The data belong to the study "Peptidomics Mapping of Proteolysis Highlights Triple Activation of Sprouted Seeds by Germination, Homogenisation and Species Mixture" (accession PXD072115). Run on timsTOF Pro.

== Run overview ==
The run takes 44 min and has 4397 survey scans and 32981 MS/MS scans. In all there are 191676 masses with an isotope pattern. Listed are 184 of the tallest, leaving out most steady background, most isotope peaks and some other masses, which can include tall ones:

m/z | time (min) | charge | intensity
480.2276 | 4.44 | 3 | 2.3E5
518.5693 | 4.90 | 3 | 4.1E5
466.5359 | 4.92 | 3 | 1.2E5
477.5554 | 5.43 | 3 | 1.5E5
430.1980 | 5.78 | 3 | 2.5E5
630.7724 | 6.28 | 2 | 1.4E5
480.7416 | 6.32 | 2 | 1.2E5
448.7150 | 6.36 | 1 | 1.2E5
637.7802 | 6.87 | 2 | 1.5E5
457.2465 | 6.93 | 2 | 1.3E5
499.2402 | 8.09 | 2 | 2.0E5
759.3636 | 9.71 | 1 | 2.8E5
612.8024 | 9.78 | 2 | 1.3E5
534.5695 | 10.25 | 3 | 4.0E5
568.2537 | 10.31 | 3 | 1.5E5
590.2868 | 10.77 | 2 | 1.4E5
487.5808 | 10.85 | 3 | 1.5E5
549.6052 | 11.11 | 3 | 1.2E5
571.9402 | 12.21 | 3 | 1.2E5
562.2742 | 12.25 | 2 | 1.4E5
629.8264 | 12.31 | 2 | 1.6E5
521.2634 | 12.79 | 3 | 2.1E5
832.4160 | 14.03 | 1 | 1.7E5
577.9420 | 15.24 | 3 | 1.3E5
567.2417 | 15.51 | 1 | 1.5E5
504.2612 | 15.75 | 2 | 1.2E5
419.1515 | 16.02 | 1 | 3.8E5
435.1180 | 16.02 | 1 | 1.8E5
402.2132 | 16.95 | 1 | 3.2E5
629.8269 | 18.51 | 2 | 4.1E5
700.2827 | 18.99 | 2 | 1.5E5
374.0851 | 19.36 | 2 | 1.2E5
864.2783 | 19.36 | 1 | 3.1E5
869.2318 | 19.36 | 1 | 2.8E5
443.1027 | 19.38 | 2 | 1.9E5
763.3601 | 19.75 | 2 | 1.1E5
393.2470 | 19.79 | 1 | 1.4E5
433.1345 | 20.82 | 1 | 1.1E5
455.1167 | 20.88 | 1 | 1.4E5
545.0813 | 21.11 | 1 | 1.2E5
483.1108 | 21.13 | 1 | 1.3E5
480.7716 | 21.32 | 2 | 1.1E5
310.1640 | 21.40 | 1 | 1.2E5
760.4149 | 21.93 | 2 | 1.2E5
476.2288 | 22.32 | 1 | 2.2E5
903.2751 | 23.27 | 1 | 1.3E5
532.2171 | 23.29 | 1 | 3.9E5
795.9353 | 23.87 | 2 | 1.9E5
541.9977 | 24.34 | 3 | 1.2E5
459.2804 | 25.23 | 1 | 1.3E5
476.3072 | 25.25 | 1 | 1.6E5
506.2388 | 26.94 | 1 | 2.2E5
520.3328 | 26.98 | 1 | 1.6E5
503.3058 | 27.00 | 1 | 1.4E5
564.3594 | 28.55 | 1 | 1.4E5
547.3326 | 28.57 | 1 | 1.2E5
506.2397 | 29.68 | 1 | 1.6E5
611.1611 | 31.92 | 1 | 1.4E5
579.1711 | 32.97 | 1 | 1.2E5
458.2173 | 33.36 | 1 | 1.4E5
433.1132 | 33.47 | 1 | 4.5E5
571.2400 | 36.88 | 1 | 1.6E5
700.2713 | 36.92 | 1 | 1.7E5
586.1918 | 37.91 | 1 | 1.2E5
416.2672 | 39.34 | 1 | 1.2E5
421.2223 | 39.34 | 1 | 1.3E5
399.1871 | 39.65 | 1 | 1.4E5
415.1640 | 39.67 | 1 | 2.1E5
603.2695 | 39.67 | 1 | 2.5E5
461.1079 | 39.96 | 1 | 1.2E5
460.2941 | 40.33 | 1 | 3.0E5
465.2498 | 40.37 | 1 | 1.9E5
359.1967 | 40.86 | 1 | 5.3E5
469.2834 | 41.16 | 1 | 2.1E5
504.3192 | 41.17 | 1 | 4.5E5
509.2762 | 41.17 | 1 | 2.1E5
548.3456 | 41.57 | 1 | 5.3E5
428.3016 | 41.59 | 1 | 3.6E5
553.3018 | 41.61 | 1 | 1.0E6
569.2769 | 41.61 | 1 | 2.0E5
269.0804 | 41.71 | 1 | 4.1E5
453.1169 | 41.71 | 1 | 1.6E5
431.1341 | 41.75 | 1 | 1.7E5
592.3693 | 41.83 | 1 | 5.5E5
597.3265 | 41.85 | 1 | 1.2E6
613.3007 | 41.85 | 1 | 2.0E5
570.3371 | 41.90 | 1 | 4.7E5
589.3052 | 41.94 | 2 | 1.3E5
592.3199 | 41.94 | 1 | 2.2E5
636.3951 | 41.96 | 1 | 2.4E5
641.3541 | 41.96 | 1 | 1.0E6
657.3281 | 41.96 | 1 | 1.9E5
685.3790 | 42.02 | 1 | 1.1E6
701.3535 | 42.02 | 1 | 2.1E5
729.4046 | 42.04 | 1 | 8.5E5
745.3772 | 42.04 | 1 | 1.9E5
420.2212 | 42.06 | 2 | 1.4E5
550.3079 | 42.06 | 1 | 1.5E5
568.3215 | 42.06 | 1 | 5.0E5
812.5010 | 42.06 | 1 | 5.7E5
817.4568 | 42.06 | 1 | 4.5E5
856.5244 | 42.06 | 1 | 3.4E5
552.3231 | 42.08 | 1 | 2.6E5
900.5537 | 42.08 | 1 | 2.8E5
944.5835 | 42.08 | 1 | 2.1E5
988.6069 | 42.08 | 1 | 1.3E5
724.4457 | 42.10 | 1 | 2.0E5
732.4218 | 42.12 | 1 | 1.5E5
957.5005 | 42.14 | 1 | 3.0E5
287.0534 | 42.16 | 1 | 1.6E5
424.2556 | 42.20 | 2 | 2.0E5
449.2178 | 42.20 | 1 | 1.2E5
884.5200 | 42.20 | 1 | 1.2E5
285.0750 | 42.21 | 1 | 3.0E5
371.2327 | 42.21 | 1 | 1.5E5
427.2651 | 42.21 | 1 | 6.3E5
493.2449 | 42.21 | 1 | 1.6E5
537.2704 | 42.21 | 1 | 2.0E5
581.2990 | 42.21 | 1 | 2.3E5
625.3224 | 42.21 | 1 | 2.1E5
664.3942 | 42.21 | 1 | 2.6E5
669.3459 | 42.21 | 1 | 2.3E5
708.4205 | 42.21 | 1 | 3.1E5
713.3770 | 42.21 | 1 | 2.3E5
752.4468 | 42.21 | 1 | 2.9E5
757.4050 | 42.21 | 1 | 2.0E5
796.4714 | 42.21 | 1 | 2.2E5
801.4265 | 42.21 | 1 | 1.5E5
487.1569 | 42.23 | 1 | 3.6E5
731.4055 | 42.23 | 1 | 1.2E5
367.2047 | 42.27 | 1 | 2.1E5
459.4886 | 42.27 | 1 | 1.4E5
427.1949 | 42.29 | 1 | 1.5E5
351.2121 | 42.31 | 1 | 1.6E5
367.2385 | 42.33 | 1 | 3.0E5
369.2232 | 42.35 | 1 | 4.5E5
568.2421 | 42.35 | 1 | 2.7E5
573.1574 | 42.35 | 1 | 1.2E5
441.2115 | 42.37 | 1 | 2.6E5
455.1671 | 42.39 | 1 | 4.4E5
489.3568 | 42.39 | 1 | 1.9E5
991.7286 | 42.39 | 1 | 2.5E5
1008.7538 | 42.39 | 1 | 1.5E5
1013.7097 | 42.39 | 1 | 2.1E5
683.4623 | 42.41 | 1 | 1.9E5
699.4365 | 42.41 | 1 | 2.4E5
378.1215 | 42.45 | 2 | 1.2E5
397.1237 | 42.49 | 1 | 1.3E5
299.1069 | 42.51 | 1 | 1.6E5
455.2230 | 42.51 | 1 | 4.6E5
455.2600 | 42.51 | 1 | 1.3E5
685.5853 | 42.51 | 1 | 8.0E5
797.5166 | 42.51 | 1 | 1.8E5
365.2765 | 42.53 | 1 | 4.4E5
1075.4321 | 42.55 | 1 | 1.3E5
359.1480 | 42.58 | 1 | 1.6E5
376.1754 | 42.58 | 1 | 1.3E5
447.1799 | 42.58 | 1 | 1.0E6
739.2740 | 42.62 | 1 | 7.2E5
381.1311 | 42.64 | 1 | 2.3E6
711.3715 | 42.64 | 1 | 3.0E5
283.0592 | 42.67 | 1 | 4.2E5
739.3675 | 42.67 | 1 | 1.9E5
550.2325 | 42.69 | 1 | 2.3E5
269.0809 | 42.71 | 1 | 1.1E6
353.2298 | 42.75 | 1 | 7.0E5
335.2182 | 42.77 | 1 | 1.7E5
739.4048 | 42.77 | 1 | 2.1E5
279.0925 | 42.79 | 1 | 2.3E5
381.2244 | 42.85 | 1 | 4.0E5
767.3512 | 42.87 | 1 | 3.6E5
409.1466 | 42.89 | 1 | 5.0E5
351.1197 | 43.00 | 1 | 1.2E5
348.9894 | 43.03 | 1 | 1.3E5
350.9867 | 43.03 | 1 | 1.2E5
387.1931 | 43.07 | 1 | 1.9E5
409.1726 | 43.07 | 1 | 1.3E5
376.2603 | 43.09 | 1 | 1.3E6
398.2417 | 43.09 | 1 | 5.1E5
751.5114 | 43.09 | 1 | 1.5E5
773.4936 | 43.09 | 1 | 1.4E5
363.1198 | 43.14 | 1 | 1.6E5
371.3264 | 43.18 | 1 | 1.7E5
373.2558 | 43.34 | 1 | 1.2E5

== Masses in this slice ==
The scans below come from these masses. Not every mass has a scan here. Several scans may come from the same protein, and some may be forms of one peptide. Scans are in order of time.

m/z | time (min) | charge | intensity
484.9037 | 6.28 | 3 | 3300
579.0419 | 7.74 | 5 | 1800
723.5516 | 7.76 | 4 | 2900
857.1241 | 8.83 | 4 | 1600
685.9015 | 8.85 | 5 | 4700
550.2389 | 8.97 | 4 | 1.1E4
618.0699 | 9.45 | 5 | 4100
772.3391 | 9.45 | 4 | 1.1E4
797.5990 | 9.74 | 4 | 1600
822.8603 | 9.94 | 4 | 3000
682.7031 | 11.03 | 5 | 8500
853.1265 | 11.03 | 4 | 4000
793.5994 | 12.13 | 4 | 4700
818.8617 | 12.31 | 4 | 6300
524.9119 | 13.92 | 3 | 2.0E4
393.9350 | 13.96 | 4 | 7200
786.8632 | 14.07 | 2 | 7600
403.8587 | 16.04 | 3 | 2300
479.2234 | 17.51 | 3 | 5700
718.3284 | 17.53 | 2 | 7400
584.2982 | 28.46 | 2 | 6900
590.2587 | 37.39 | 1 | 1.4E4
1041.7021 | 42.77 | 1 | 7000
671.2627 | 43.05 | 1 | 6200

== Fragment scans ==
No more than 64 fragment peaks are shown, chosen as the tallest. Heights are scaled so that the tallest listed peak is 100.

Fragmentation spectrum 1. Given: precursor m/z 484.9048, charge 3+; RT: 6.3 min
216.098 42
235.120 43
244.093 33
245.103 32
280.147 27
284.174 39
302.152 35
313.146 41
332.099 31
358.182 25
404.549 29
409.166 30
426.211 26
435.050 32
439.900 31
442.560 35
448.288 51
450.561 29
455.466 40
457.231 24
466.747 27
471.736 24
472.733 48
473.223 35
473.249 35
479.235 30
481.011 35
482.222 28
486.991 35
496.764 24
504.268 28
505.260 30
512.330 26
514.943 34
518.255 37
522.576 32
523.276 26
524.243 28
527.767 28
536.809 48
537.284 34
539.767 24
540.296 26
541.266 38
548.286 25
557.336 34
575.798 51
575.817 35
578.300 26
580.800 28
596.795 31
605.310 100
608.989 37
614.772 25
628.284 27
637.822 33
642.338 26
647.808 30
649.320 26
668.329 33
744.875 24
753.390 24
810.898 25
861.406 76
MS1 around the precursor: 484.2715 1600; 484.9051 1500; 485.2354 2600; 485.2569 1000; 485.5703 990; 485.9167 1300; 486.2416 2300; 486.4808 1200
Possible identities: no peptide assigned

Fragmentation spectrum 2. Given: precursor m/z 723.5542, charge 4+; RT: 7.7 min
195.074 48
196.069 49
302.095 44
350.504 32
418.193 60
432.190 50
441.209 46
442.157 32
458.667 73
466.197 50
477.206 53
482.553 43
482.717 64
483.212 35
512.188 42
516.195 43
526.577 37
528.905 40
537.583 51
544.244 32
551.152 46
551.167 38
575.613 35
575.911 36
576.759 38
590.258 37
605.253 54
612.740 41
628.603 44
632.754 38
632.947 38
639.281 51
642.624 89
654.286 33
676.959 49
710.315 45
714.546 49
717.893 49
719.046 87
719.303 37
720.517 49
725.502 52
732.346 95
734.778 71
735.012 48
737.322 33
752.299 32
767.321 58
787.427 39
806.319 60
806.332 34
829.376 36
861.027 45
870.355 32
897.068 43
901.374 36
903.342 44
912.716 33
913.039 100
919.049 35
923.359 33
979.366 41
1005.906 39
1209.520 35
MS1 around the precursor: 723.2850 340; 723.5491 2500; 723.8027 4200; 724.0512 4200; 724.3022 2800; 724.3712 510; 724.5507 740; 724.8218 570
Possible identities:
  HGDNSKSHTTSYGTHTGSGGGTGDDYGTH (good)
Protein: Dehydrin DHN3 (DHN, A0A1S2Z0P8)
Marked peaks: 719.046 parent-H2O(4+), 482.717 b9(2+), 767.321 b24(3+), 477.206 y4, 639.281 b6, 432.190 b8(2+), 979.366 y10, 1005.906 y21-H2O(2+), 576.759 b11(2+), 590.258 b17(3+), 719.303 parent-NH3(4+), 737.322 b14(2+), 912.716 b28(3+), 870.355 y18(2+)

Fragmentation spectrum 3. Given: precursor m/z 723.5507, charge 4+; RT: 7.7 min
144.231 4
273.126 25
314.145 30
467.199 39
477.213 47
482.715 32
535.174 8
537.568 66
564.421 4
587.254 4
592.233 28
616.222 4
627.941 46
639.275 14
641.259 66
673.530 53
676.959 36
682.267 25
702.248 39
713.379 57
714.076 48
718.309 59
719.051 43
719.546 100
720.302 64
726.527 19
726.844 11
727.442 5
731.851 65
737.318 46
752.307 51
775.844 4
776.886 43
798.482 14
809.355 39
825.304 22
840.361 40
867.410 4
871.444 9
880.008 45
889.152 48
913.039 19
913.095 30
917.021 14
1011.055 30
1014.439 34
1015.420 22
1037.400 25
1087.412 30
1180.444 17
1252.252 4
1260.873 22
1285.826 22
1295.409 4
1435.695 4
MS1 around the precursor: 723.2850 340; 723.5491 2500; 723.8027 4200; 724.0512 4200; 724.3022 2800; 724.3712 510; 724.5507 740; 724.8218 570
The same precursor as scan 2 and at about the same time. Shared peaks include that scan's b6, b9(2+), b14(2+) and y4.
Possible identities:
  HGDNSKSHTTSYGTHTGSGGGTGDDYGTH (good)
Protein: Dehydrin DHN3 (DHN, A0A1S2Z0P8)
Marked peaks: 537.568 b15(3+), 641.259 y14(2+), 477.213 y4, 737.318 b14(2+), 719.051 parent-H2O(4+), 482.715 b9(2+), 314.145 y3, 592.233 y5, 1180.444 y13, 639.275 b6

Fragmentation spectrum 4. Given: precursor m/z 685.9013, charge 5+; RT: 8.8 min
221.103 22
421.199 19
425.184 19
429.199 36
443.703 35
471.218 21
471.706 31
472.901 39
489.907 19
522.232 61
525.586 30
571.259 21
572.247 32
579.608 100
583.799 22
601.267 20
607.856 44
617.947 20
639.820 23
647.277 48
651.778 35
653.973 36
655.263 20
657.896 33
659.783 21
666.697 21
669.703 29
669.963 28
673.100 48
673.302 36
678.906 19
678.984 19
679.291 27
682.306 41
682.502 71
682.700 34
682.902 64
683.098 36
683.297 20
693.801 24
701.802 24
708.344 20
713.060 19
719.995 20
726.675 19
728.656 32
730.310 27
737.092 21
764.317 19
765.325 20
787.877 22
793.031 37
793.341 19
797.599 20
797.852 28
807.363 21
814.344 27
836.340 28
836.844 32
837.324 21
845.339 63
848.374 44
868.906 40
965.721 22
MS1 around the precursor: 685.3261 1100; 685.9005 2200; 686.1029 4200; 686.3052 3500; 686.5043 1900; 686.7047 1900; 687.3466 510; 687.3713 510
Possible identities:
  HTTSYGTHTGSGGGTGDDYGTHNTRGGGGM(+15.99)TGAVGK (tentative)
Protein: Dehydrin DHN3 (DHN, A0A1S2Z0P8), if the peptide is right
Marked peaks: 579.608 y18(3+), 682.502 parent-NH3(5+), 682.902 parent-NH3(5+) 2nd isotope, 845.339 b18(2+), 522.232 b10(2+), 673.100 parent-CH4SO(5+), 647.277 b6, 682.306 parent-H2O(5+), 868.906 y18(2+), 683.098 parent-NH3(5+) 3rd isotope, 673.302 parent-CH4SO(5+) isotope, 682.700 parent-NH3(5+) isotope, 836.844 b18-H2O(2+) isotope, 572.247 b5-H2O, 836.340 b18-H2O(2+), 730.310 b16(2+), 701.802 b15(2+), 639.820 y14(2+), 221.103 b2-H2O, 617.947 y19(3+), 708.344 y15(2+)

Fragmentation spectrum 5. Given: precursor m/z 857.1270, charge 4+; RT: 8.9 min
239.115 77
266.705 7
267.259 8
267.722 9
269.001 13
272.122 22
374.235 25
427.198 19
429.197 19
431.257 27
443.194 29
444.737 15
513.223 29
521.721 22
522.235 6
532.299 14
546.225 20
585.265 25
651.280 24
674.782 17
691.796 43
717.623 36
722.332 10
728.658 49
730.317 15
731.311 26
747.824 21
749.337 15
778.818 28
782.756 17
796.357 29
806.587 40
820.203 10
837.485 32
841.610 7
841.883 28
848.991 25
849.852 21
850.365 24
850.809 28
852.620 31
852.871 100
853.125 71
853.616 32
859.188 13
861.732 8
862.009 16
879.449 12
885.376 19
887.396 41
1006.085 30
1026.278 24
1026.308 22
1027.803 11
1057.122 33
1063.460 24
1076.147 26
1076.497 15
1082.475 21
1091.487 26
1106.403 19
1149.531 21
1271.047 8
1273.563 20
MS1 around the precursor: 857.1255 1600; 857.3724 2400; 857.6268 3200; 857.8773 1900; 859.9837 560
Possible identities:
  HTTSYGTHTGSGGGTGDDYGTHNTRGGGGM(+15.99)TGAVGK (good)
Protein: Dehydrin DHN3 (DHN, A0A1S2Z0P8)
Marked peaks: 852.871 parent-NH3(4+), 239.115 b2, 853.125 parent-NH3(4+) isotope, 852.620 parent-H2O(4+), 443.194 b8(2+), 513.223 b10-H2O(2+), 778.818 b17-H2O(2+), 431.257 y5, 1091.487 y23(2+), 374.235 y4, 651.280 b14(2+), 1082.475 y23-H2O(2+), 427.198 b4, 885.376 b8, 730.317 b16(2+), 532.299 y6, 1271.047 y28(2+), 522.235 b10(2+)

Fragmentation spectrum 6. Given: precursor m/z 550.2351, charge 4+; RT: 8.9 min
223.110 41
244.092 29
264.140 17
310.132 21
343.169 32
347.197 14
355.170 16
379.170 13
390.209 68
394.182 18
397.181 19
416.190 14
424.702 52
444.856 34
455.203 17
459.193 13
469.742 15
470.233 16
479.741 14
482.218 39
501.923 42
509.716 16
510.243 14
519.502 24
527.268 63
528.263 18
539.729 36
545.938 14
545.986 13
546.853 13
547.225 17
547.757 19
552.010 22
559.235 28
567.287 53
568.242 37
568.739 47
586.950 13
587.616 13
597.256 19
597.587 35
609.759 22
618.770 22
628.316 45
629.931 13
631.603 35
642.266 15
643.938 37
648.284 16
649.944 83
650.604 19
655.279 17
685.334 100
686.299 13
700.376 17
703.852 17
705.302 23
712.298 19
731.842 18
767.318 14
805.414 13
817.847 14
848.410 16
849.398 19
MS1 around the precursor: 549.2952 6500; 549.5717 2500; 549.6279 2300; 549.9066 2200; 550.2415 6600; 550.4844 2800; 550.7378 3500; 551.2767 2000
Possible identities:
  SYGTHTGSGGGTGDDYGTHNTR (firm)
Protein: Dehydrin DHN3 (DHN, A0A1S2Z0P8)
Marked peaks: 685.334 y6, 649.944 y20(3+), 390.209 y3, 527.268 y4, 424.702 y7(2+), 568.739 y10(2+) isotope, 628.316 y5, 223.110 a2, 482.218 y8(2+), 568.242 y10(2+), 539.729 y9(2+), 597.587 y18(3+) isotope, 343.169 y6(2+), 559.235 y10-H2O(2+), 618.770 y11(2+), 609.759 y11-H2O(2+), 397.181 internal GTHT, 597.256 y18(3+), 264.140 y4(2+), 848.410 y7, 416.190 y7-NH3(2+), 817.847 y17-H2O(2+), 767.318 y16-H2O(2+), 510.243 y4-NH3, 686.299 b7-H2O, 379.170 y10(3+), 545.986 parent-NH3(4+)

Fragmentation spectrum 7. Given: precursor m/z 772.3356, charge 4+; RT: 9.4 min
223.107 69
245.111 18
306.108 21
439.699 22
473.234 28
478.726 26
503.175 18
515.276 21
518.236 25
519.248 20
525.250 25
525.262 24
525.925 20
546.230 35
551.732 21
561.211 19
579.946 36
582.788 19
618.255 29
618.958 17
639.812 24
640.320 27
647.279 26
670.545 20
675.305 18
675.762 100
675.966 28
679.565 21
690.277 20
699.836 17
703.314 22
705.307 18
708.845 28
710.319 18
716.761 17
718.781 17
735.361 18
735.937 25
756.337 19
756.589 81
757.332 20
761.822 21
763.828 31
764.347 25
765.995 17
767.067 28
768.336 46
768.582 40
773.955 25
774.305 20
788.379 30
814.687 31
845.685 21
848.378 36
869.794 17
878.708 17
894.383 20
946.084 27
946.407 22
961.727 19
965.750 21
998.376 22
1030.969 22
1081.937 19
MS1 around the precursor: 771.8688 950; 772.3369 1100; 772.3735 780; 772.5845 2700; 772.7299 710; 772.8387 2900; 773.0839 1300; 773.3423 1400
Possible identities:
  SYGTHTGSGGGTGDDYGTHNTRGGGGM(+15.99)TGAVGK (good)
Protein: Dehydrin DHN3 (DHN, A0A1S2Z0P8)
Marked peaks: 675.762 b15(2+), 223.107 a2, 546.230 b5, 618.255 b14(2+), 946.084 y31(3+), 647.279 b6, 518.236 a5, 525.250 y17(3+), 639.812 y14(2+), 515.276 y6-NH3, 551.732 b13-H2O(2+), 756.337 parent-CH4SO(4+), 1081.937 b22-NH3(2+), 582.788 y13(2+), 961.727 b31(3+), 675.305 y21(3+), 699.836 y15-NH3(2+), 765.995 y25(3+)

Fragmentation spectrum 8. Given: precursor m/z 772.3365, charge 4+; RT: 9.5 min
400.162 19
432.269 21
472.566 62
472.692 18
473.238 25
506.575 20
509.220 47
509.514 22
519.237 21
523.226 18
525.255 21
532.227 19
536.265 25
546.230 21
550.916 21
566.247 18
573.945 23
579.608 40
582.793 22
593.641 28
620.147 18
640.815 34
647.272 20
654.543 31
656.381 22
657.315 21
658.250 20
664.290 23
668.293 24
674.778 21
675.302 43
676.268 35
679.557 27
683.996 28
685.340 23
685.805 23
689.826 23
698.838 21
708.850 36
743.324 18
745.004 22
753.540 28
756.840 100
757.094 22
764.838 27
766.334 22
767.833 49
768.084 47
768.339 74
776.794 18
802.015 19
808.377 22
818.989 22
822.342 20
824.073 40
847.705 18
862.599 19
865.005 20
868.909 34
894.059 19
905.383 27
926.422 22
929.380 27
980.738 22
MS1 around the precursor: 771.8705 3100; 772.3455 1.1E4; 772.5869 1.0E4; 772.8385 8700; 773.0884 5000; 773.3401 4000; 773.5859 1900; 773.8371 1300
Same precursor as scan 7 and at about the same time. Recurring here: scan 7's b5, b6, y13(2+), y17(3+) and y21(3+).
Possible identities:
  SYGTHTGSGGGTGDDYGTHNTRGGGGM(+15.99)TGAVGK (good)
Protein: Dehydrin DHN3 (DHN, A0A1S2Z0P8)
Marked peaks: 768.339 parent-NH3(4+) isotope, 472.566 y15(3+), 767.833 parent-H2O(4+), 768.084 parent-NH3(4+), 675.302 y21(3+), 579.608 y18(3+), 868.909 y18(2+), 905.383 b10, 582.793 y13(2+), 980.738 b32(3+), 926.422 y19(2+), 546.230 b5, 525.255 y17(3+), 647.272 b6, 532.227 b12(2+), 847.705 y28(3+), 776.794 b17-H2O(2+), 472.692 b11-H2O(2+), 523.226 b12-H2O(2+)

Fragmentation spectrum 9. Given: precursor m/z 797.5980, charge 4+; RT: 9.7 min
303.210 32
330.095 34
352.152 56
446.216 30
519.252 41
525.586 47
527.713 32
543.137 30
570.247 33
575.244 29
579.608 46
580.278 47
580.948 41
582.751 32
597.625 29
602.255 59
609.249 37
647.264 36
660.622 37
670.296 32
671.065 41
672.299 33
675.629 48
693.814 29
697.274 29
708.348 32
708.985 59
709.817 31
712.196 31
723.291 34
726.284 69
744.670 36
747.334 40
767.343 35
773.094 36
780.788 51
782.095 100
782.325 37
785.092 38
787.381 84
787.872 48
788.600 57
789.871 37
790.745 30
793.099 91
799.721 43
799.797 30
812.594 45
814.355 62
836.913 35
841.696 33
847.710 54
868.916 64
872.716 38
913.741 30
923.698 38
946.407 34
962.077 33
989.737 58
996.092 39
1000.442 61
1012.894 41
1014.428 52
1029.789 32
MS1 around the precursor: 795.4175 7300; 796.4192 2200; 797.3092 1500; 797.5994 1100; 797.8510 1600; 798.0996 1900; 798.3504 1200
Relative to scan 8, the neutral mass is about 101.05 Da heavier. Shared peaks include scan 8's y18(2+), y18(3+) and y28(3+). Moved by the same mass, divided by the ion's charge: that scan's b12(2+) to 582.751 (b13(2+) here), b32(3+) to 1014.428 (b33(3+) here), y21(3+) to 708.985 (y22(3+) here).
Possible identities:
  TSYGTHTGSGGGTGDDYGTHNTRGGGGM(+15.99)TGAVGK (good)
Protein: Dehydrin DHN3 (DHN, A0A1S2Z0P8)
Marked peaks: 793.099 parent-H2O(4+), 787.381 y17(2+), 726.284 b16(2+), 868.916 y18(2+), 1000.442 y32(3+), 708.985 y22(3+), 602.255 b14-H2O(2+), 352.152 b3, 847.710 y28(3+), 1014.428 b33(3+), 579.608 y18(3+), 836.913 y18-CH4SO(2+), 708.348 y15(2+), 582.751 b13(2+), 709.817 y31(4+)

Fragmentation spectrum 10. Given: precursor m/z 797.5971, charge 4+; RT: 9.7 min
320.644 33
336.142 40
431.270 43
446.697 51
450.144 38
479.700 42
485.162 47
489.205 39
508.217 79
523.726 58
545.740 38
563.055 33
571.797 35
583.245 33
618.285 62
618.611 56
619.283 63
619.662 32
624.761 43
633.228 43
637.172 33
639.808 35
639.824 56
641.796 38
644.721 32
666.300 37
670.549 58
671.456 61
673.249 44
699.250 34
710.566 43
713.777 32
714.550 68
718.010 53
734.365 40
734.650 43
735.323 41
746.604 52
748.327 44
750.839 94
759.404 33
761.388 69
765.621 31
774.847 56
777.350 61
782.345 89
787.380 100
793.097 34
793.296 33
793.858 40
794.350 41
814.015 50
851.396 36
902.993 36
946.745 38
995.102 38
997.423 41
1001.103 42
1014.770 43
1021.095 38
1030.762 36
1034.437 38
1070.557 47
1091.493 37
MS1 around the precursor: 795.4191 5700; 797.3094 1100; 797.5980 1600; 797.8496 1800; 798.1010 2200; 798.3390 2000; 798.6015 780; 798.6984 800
Possible identities:
  TSYGTHTGSGGGTGDDYGTHNTRGGGGM(+15.99)TGAVGK (tentative)
Protein: Dehydrin DHN3 (DHN, A0A1S2Z0P8), if the peptide is right
Marked peaks: 787.380 y17(2+), 446.697 b9(2+), 814.015 y27(3+), 748.327 b7, 431.270 y5, 1091.493 y23(2+), 639.808 y14(2+), 793.097 parent-H2O(4+)

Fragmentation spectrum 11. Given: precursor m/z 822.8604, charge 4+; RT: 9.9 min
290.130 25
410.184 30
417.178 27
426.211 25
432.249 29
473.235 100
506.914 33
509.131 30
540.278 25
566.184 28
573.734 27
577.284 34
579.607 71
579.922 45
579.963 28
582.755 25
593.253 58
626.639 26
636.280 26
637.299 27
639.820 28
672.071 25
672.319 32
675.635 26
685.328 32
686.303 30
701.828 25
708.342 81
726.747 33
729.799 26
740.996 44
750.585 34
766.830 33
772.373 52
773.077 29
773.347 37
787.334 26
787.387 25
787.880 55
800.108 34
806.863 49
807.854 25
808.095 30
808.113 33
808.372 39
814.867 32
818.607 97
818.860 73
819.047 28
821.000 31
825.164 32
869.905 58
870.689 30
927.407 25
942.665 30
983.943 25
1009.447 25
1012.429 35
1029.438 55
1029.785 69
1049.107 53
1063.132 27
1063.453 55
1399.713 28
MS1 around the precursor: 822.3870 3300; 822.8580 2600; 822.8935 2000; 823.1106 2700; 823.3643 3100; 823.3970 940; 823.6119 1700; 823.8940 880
Relative to scan 9, the neutral mass is about 101.05 Da heavier. The peaks in common include that scan's y15(2+), y17(2+) and y18(3+).
Possible identities:
  TTSYGTHTGSGGGTGDDYGTHNTRGGGGM(+15.99)TGAVGK (good)
Protein: Dehydrin DHN3 (DHN, A0A1S2Z0P8)
Marked peaks: 818.607 parent-NH3(4+), 708.342 y15(2+), 818.860 parent-NH3(4+) isotope, 579.607 y18(3+), 593.253 b6-H2O, 1029.438 y33(3+), 806.863 parent-CH4SO(4+), 1012.429 y21(2+), 870.689 b28(3+), 639.820 y14(2+), 1063.132 y34(3+), 573.734 b13-H2O(2+), 582.755 b13(2+), 983.943 y20(2+), 787.387 y17(2+), 290.130 b3

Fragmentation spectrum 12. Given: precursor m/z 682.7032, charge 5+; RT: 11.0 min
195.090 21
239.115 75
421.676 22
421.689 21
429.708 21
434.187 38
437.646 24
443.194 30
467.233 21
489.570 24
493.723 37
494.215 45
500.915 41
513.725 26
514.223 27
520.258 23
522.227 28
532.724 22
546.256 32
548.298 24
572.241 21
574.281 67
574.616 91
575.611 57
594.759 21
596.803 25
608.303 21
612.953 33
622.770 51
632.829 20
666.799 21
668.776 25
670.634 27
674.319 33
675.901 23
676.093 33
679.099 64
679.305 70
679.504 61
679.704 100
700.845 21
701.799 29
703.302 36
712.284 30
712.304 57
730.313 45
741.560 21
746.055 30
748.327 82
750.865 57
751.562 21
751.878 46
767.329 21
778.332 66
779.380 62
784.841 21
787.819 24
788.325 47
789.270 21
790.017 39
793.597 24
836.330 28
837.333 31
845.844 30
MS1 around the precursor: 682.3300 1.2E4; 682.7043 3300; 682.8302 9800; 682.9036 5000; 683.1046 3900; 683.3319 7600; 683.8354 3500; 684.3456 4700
Against scan 5, the neutral mass is about 16.00 Da lighter. The peaks in common include that scan's b2, b8(2+), b10(2+) and b16(2+).
Possible identities:
  HTTSYGTHTGSGGGTGDDYGTHNTRGGGGMTGAVGK (good)
Protein: Dehydrin DHN3 (DHN, A0A1S2Z0P8)
Marked peaks: 679.704 parent-NH3(5+) 2nd isotope, 574.616 y18(3+) isotope, 748.327 b7, 239.115 b2, 679.305 parent-NH3(5+), 574.281 y18(3+), 679.099 parent-H2O(5+), 779.380 y17(2+), 679.504 parent-NH3(5+) isotope, 750.865 y16(2+), 622.770 b13(2+), 788.325 b24(3+), 730.313 b16(2+), 500.915 y16(3+), 434.187 b8-H2O(2+), 493.723 b9(2+), 443.194 b8(2+), 701.799 b15(2+), 836.330 b18-H2O(2+), 522.227 b10(2+), 787.819 b17(2+), 572.241 b5-H2O, 467.233 y15(3+)

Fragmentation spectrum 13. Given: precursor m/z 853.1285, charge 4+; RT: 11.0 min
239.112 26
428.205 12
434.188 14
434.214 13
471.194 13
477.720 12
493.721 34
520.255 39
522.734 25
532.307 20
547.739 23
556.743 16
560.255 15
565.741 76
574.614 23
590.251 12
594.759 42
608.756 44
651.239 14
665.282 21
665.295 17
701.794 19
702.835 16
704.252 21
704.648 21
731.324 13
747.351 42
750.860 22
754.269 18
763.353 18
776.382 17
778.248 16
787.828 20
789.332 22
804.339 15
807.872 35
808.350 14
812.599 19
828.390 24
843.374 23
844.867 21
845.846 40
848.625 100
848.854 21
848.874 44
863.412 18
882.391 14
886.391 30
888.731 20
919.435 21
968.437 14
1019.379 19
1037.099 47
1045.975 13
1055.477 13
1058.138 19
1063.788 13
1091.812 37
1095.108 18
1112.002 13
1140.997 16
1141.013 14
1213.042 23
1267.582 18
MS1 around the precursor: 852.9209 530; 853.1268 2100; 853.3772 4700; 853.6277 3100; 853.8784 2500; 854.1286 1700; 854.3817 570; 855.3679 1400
The same neutral mass as scan 12, in a different charge state and at about the same time. Recurring here: that scan's b2, b9(2+), b15(2+), b17(2+) and y16(2+).
Possible identities:
  HTTSYGTHTGSGGGTGDDYGTHNTRGGGGMTGAVGK (good)
Protein: Dehydrin DHN3 (DHN, A0A1S2Z0P8)
Marked peaks: 848.625 parent-H2O(4+), 565.741 b11(2+), 848.874 parent-NH3(4+), 493.721 b9(2+), 239.112 b2, 750.860 y16(2+), 532.307 y6, 787.828 b17(2+), 701.794 b15(2+), 556.743 b11-H2O(2+), 968.437 b9-H2O, 434.188 b8-H2O(2+), 1045.975 y22-H2O(2+), 1112.002 y24(2+), 590.251 b5

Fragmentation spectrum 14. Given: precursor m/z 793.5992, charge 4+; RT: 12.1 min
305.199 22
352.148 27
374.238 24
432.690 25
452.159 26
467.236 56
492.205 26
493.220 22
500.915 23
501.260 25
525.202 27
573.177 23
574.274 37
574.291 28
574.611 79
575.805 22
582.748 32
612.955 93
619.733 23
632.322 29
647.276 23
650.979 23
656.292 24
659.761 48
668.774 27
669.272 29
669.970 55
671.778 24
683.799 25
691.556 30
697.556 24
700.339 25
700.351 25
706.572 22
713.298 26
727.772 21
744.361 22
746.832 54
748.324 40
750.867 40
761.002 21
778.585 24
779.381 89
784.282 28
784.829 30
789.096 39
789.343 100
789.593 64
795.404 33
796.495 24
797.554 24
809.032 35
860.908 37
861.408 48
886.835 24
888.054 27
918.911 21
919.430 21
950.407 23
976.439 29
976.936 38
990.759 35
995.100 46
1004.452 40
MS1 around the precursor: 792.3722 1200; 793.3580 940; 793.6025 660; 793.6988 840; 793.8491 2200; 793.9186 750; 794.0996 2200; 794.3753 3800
Against scan 9, this peptide measures about 16.00 Da lighter. Recurring here: scan 9's b3 and b13(2+). Moved by the same mass, divided by the ion's charge: scan 9's y15(2+) to 700.351, y17(2+) to 779.381, y18(2+) to 860.908, y18(3+) to 574.274, y32(3+) to 995.100.
Possible identities:
  TSYGTHTGSGGGTGDDYGTHNTRGGGGMTGAVGK (good)
Protein: Dehydrin DHN3 (DHN, A0A1S2Z0P8)
Marked peaks: 789.343 parent-NH3(4+), 779.381 y17(2+), 789.593 parent-NH3(4+) isotope, 467.236 y15(3+), 669.970 y21(3+), 659.761 b15-H2O(2+), 861.408 y18(2+) isotope, 995.100 y32(3+), 748.324 b7, 1004.452 y21(2+), 750.867 y16(2+), 789.096 parent-H2O(4+), 860.908 y18(2+), 574.274 y18(3+), 582.748 b13(2+), 669.272 b15(2+) isotope, 888.054 y29(3+), 352.148 b3, 668.774 b15(2+), 492.205 b5-H2O, 700.351 y15(2+), 374.238 y4, 500.915 y16(3+), 647.276 b6

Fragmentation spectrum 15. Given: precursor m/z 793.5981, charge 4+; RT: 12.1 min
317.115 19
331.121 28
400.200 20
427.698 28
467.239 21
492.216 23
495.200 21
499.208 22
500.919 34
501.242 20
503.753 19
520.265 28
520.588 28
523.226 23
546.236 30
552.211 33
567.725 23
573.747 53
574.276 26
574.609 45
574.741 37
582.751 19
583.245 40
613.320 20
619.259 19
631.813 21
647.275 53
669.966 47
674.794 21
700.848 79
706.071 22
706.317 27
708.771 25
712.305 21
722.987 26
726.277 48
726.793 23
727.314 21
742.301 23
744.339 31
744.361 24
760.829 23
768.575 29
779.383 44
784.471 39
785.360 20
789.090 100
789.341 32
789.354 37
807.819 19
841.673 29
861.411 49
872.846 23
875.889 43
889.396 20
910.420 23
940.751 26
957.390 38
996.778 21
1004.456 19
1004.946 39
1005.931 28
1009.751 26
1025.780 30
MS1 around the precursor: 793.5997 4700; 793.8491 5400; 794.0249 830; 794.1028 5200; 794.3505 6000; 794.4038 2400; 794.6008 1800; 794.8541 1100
The same precursor as scan 14 and at about the same time. Recurring here: that scan's b6, b13(2+), y15(3+), y16(3+), y17(2+), y18(3+), y21(2+) and y21(3+).
Possible identities:
  TSYGTHTGSGGGTGDDYGTHNTRGGGGMTGAVGK (tentative)
Protein: Dehydrin DHN3 (DHN, A0A1S2Z0P8), if the peptide is right
Marked peaks: 789.090 parent-H2O(4+), 573.747 b13-H2O(2+), 647.275 b6, 726.277 b16(2+), 669.966 y21(3+), 574.609 y18(3+) isotope, 779.383 y17(2+), 500.919 y16(3+), 789.341 parent-NH3(4+), 940.751 y31(3+), 574.276 y18(3+), 492.216 b5-H2O, 523.226 b12-H2O(2+), 467.239 y15(3+), 631.813 y14(2+), 582.751 b13(2+), 807.819 b17(2+), 1004.456 y21(2+)

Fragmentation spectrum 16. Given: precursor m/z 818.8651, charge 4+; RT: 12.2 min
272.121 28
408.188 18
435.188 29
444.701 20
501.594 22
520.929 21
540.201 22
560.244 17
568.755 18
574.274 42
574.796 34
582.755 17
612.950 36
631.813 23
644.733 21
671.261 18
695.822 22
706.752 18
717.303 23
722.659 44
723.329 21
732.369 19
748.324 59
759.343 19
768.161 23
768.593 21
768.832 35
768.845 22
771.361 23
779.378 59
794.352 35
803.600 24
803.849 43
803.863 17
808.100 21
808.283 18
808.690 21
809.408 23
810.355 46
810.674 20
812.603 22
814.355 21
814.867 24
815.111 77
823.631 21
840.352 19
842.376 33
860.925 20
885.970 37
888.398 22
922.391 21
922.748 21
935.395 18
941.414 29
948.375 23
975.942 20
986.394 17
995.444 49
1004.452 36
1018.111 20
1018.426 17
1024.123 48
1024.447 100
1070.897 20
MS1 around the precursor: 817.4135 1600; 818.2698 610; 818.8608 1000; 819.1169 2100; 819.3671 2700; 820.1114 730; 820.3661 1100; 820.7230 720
Relative to scan 11, this peptide measures about 15.98 Da lighter. The peaks in common include that scan's b13(2+). Shifted by that mass, divided by the ion's charge: that scan's y14(2+) to 631.813, y17(2+) to 779.378, y18(3+) to 574.274, y20(2+) to 975.942, y21(2+) to 1004.452.
Possible identities:
  TTSYGTHTGSGGGTGDDYGTHNTRGGGGMTGAVGK (good)
Protein: Dehydrin DHN3 (DHN, A0A1S2Z0P8)
Marked peaks: 748.324 b7, 779.378 y17(2+), 995.444 y21-H2O(2+), 1024.123 y33(3+), 722.659 y23(3+), 574.274 y18(3+), 1004.452 y21(2+), 574.796 y13(2+), 842.376 y28(3+), 435.188 b4-H2O, 272.121 b3-H2O, 631.813 y14(2+), 888.398 b9-H2O, 808.690 y27(3+), 814.355 parent-H2O(4+), 860.925 y18(2+), 975.942 y20(2+), 444.701 b9-H2O(2+), 582.755 b13(2+)

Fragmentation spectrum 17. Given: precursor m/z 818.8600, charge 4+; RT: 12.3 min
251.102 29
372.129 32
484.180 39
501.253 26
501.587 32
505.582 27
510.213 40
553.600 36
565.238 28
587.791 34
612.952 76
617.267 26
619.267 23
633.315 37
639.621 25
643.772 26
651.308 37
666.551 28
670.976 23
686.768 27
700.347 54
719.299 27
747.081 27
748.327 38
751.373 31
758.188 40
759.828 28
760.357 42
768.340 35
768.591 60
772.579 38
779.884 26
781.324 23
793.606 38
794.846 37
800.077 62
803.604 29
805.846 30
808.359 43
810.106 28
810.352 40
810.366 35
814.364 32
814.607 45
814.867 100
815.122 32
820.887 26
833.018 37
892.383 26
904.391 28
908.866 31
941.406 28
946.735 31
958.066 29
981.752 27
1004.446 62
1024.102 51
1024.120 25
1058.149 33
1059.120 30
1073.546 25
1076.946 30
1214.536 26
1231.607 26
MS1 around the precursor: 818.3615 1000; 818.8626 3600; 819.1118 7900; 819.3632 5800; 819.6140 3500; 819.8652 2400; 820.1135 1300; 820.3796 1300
Same precursor as scan 16 and at about the same time. The peaks in common include that scan's b7, y21(2+) and y33(3+).
Possible identities:
  TTSYGTHTGSGGGTGDDYGTHNTRGGGGMTGAVGK (tentative)
Protein: Dehydrin DHN3 (DHN, A0A1S2Z0P8), if the peptide is right
Marked peaks: 1004.446 y21(2+), 768.591 y33(4+) isotope, 700.347 y15(2+), 814.607 parent-NH3(4+), 760.357 y9-NH3, 510.213 b5, 748.327 b7, 793.606 y34(4+), 768.340 y33(4+), 814.364 parent-H2O(4+), 719.299 b16(2+), 1024.120 y33(3+)

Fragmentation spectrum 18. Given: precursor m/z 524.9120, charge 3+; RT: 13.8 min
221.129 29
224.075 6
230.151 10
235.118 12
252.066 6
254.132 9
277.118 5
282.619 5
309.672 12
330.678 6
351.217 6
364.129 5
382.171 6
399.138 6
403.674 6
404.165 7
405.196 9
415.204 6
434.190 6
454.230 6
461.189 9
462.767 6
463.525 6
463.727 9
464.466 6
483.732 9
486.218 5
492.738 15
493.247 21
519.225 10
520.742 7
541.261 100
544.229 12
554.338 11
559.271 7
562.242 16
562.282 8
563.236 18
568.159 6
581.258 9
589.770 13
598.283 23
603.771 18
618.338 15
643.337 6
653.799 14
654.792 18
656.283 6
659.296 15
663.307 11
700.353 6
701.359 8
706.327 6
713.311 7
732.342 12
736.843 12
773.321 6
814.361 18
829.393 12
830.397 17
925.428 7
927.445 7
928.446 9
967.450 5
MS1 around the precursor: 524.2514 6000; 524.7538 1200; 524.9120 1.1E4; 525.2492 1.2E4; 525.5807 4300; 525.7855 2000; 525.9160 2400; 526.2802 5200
Possible identities:
  TFENPGLTGHHEPH (firm)
Protein: Dehydrin DHN3 (DHN, A0A1S2Z0P8)
Marked peaks: 541.261 y10(2+), 221.129 a2, 598.283 y11(2+), 814.361 y7, 492.738 y9(2+), 653.799 y12-H2O(2+), 589.770 y11-NH3(2+), 235.118 y2-H2O, 519.225 y4, 483.732 y9-H2O(2+), 461.189 internal GHHE, 927.445 y8, 404.165 internal HHE, 713.311 y6, 382.171 y3, 656.283 y5

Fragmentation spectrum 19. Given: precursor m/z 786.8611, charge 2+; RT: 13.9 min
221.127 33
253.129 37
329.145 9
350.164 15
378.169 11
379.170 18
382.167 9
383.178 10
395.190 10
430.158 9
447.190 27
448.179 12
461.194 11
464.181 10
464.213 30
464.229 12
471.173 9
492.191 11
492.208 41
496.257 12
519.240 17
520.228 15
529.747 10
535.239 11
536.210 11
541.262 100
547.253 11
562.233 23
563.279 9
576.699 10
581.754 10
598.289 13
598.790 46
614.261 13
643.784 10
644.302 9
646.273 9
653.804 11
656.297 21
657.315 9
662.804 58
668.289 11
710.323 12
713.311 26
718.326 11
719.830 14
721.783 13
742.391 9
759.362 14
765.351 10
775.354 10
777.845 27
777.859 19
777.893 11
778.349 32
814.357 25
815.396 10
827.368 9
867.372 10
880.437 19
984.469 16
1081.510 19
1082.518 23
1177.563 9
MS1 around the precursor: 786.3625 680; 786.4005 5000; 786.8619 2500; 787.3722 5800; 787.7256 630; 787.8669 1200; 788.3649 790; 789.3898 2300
The same neutral mass as scan 18, at another charge and at about the same time. Shared peaks include that scan's y3, y5, y6, y7, y10(2+) and y11(2+).
Possible identities:
  TFENPGLTGHHEPH (firm)
Protein: Dehydrin DHN3 (DHN, A0A1S2Z0P8)
Marked peaks: 541.262 y10(2+), 662.804 y12(2+), 492.208 b4, 253.129 y2, 221.127 a2, 778.349 parent-NH3(2+), 464.213 a4, 713.311 y6, 814.357 y7, 1082.518 y10 isotope, 656.297 y5, 1081.510 y10, 777.859 parent-H2O(2+), 519.240 y4, 984.469 y9, 350.164 a3, 759.362 b7, 598.289 y11(2+), 464.229 y8(2+), 378.169 b3, 653.804 y12-H2O(2+), 382.167 y3, 1177.563 y11-H2O, 646.273 b6

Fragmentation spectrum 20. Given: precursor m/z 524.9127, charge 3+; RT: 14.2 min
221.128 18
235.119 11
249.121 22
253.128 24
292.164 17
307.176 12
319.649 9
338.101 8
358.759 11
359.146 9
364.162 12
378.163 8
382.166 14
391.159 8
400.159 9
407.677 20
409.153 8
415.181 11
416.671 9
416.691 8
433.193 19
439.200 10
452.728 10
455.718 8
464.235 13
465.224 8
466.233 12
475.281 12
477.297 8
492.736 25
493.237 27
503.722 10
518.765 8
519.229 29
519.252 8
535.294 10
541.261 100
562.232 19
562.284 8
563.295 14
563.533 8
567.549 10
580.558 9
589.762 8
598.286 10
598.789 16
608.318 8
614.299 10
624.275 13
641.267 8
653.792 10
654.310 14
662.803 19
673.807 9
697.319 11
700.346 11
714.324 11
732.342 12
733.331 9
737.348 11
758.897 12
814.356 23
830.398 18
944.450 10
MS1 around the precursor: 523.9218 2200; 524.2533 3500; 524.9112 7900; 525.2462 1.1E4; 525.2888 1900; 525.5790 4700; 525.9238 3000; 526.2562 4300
Same precursor as scan 18 and at about the same time. Shared peaks include scan 18's y3, y4, y7, y9(2+), y10(2+) and y11(2+).
Possible identities:
  TFENPGLTGHHEPH (firm)
Protein: Dehydrin DHN3 (DHN, A0A1S2Z0P8)
Marked peaks: 541.261 y10(2+), 519.229 y4, 493.237 y9(2+) isotope, 492.736 y9(2+), 253.128 y2, 814.356 y7, 249.121 b2, 407.677 y7(2+), 662.803 y12(2+), 433.193 internal TGHH, 221.128 a2, 563.295 internal PGLTGH, 382.166 y3, 364.162 y3-H2O, 235.119 y2-H2O, 653.792 y12-H2O(2+), 598.286 y11(2+), 319.649 y5-H2O(2+), 378.163 b3, 589.762 y11-NH3(2+), 391.159 internal FEN

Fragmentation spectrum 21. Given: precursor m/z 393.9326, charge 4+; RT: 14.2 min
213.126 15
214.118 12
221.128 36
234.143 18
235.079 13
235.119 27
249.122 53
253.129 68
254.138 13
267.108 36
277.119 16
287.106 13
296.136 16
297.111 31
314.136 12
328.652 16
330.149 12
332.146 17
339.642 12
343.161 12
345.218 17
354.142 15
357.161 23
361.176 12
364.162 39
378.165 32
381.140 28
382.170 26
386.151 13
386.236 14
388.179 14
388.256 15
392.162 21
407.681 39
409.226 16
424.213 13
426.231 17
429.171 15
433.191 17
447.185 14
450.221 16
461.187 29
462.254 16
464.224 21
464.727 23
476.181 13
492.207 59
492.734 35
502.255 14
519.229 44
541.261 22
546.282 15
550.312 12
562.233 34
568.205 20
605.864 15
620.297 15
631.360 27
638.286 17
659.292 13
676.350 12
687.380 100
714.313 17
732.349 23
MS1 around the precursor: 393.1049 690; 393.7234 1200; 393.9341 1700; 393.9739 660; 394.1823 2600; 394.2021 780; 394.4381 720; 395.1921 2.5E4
Same neutral mass as scan 19, in a different charge state and at about the same time. The peaks in common include that scan's b3, b4, y2, y3, y4, y8(2+) and y10(2+).
Possible identities:
  TFENPGLTGHHEPH (firm)
Protein: Dehydrin DHN3 (DHN, A0A1S2Z0P8)
Marked peaks: 253.129 y2, 492.207 b4, 249.122 b2, 519.229 y4, 407.681 y7(2+), 364.162 y3-H2O, 221.128 a2, 492.734 y9(2+), 378.165 b3, 461.187 internal GHHE, 235.119 y2-H2O, 382.170 y3, 357.161 y6(2+), 464.727 y8(2+) isotope, 541.261 y10(2+), 464.224 y8(2+), 332.146 internal GHH, 426.231 internal PGLTG, 433.191 internal TGHH, 296.136 internal TGH, 361.176 y10(3+)

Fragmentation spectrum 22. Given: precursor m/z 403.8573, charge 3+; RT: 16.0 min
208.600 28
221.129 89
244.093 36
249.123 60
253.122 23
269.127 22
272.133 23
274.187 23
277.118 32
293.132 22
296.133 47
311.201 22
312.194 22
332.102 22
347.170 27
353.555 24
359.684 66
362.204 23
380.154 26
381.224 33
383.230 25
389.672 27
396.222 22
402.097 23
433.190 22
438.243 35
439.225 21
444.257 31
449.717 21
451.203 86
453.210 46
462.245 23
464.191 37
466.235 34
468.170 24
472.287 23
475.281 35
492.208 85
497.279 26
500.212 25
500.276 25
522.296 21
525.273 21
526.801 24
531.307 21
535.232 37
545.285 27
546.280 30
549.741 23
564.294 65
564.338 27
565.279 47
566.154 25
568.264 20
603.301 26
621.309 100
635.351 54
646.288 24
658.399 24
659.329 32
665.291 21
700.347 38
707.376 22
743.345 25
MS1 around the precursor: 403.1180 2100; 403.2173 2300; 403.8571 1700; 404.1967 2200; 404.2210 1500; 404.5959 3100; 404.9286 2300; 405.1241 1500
Against scan 21, this peptide measures about 363.15 Da lighter. Shared peaks include scan 21's b2 and b4. Moved by the same mass, divided by the ion's charge: scan 21's y10(2+) to 359.684 (y7(2+) here).
Possible identities:
  TFENPGLTGHH (firm)
Protein: Dehydrin DHN3 (DHN, A0A1S2Z0P8)
Marked peaks: 621.309 y6, 221.129 a2, 451.203 y4, 492.208 b4, 359.684 y7(2+), 564.294 y5, 249.123 b2, 296.133 internal TGH, 700.347 y7-H2O, 546.280 y5-H2O, 603.301 y6-H2O, 646.288 b6, 293.132 y2, 433.190 y4-H2O

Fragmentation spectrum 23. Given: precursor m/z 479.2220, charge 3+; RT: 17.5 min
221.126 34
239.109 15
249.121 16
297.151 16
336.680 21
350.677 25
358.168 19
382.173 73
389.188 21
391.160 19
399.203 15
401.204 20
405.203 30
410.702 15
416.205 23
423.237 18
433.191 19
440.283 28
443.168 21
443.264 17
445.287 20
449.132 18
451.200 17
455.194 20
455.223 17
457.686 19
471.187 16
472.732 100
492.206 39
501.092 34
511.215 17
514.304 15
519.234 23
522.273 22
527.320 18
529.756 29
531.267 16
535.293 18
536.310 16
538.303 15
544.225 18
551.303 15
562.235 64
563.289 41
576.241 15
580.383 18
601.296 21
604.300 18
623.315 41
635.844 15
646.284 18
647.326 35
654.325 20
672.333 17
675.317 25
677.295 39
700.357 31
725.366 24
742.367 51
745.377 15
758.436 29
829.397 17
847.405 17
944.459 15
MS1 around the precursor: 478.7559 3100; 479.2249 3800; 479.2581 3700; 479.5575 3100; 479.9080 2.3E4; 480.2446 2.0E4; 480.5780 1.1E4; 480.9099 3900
Against scan 21, this peptide measures about 137.06 Da lighter. Recurring here: scan 21's b2 and b4. Shifted by that mass, divided by the ion's charge: that scan's y4 to 382.173 (y3 here), y10(2+) to 472.732 (y9(2+) here).
Possible identities:
  TFENPGLTGHHEP (firm)
Protein: Dehydrin DHN3 (DHN, A0A1S2Z0P8)
Marked peaks: 472.732 y9(2+), 382.173 y3, 492.206 b4, 677.295 y6, 221.126 a2, 529.756 y10(2+), 519.234 y4, 433.191 internal TGHH, 391.160 internal FEN, 646.284 b6, 847.405 y8, 829.397 y8-H2O, 249.121 b2, 944.459 y9

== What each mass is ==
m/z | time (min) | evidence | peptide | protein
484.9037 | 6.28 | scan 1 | unassigned | -
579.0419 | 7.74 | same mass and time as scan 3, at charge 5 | HGDNSKSHTTSYGTHTGSGGGTGDDYGTH | DHN
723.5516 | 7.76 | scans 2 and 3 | HGDNSKSHTTSYGTHTGSGGGTGDDYGTH | DHN
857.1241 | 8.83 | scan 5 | HTTSYGTHTGSGGGTGDDYGTHNTRGGGGM(+15.99)TGAVGK | DHN
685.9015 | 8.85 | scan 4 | HTTSYGTHTGSGGGTGDDYGTHNTRGGGGM(+15.99)TGAVGK (uncertain) | DHN, if the peptide is right
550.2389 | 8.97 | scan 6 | SYGTHTGSGGGTGDDYGTHNTR | DHN
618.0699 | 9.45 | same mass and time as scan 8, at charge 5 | SYGTHTGSGGGTGDDYGTHNTRGGGGM(+15.99)TGAVGK | DHN
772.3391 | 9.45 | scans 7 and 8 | SYGTHTGSGGGTGDDYGTHNTRGGGGM(+15.99)TGAVGK | DHN
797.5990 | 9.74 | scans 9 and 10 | TSYGTHTGSGGGTGDDYGTHNTRGGGGM(+15.99)TGAVGK | DHN
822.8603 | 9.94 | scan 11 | TTSYGTHTGSGGGTGDDYGTHNTRGGGGM(+15.99)TGAVGK | DHN
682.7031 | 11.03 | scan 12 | HTTSYGTHTGSGGGTGDDYGTHNTRGGGGMTGAVGK | DHN
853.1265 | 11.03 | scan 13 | HTTSYGTHTGSGGGTGDDYGTHNTRGGGGMTGAVGK | DHN
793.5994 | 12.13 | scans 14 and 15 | TSYGTHTGSGGGTGDDYGTHNTRGGGGMTGAVGK | DHN
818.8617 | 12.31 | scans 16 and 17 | TTSYGTHTGSGGGTGDDYGTHNTRGGGGMTGAVGK | DHN
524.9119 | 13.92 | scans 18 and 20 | TFENPGLTGHHEPH | DHN
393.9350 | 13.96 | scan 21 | TFENPGLTGHHEPH | DHN
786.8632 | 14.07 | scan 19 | TFENPGLTGHHEPH | DHN
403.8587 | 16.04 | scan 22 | TFENPGLTGHH | DHN
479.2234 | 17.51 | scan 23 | TFENPGLTGHHEP | DHN
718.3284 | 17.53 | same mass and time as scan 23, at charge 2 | TFENPGLTGHHEP | DHN
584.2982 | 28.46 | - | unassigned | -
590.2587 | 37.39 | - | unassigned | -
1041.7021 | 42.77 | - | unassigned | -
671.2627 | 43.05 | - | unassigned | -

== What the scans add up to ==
- Scans 2, 3, 5, 6, 7, 8, 9, 11, 12, 13, 14, 16, 18, 19, 20, 21, 22 and 23: 9 peptides of Dehydrin DHN3 (DHN, A0A1S2Z0P8). These scans cover residues 46-59 and 61-103 of its 196 residues. Scans 4, 10, 15 and 17 may belong here too.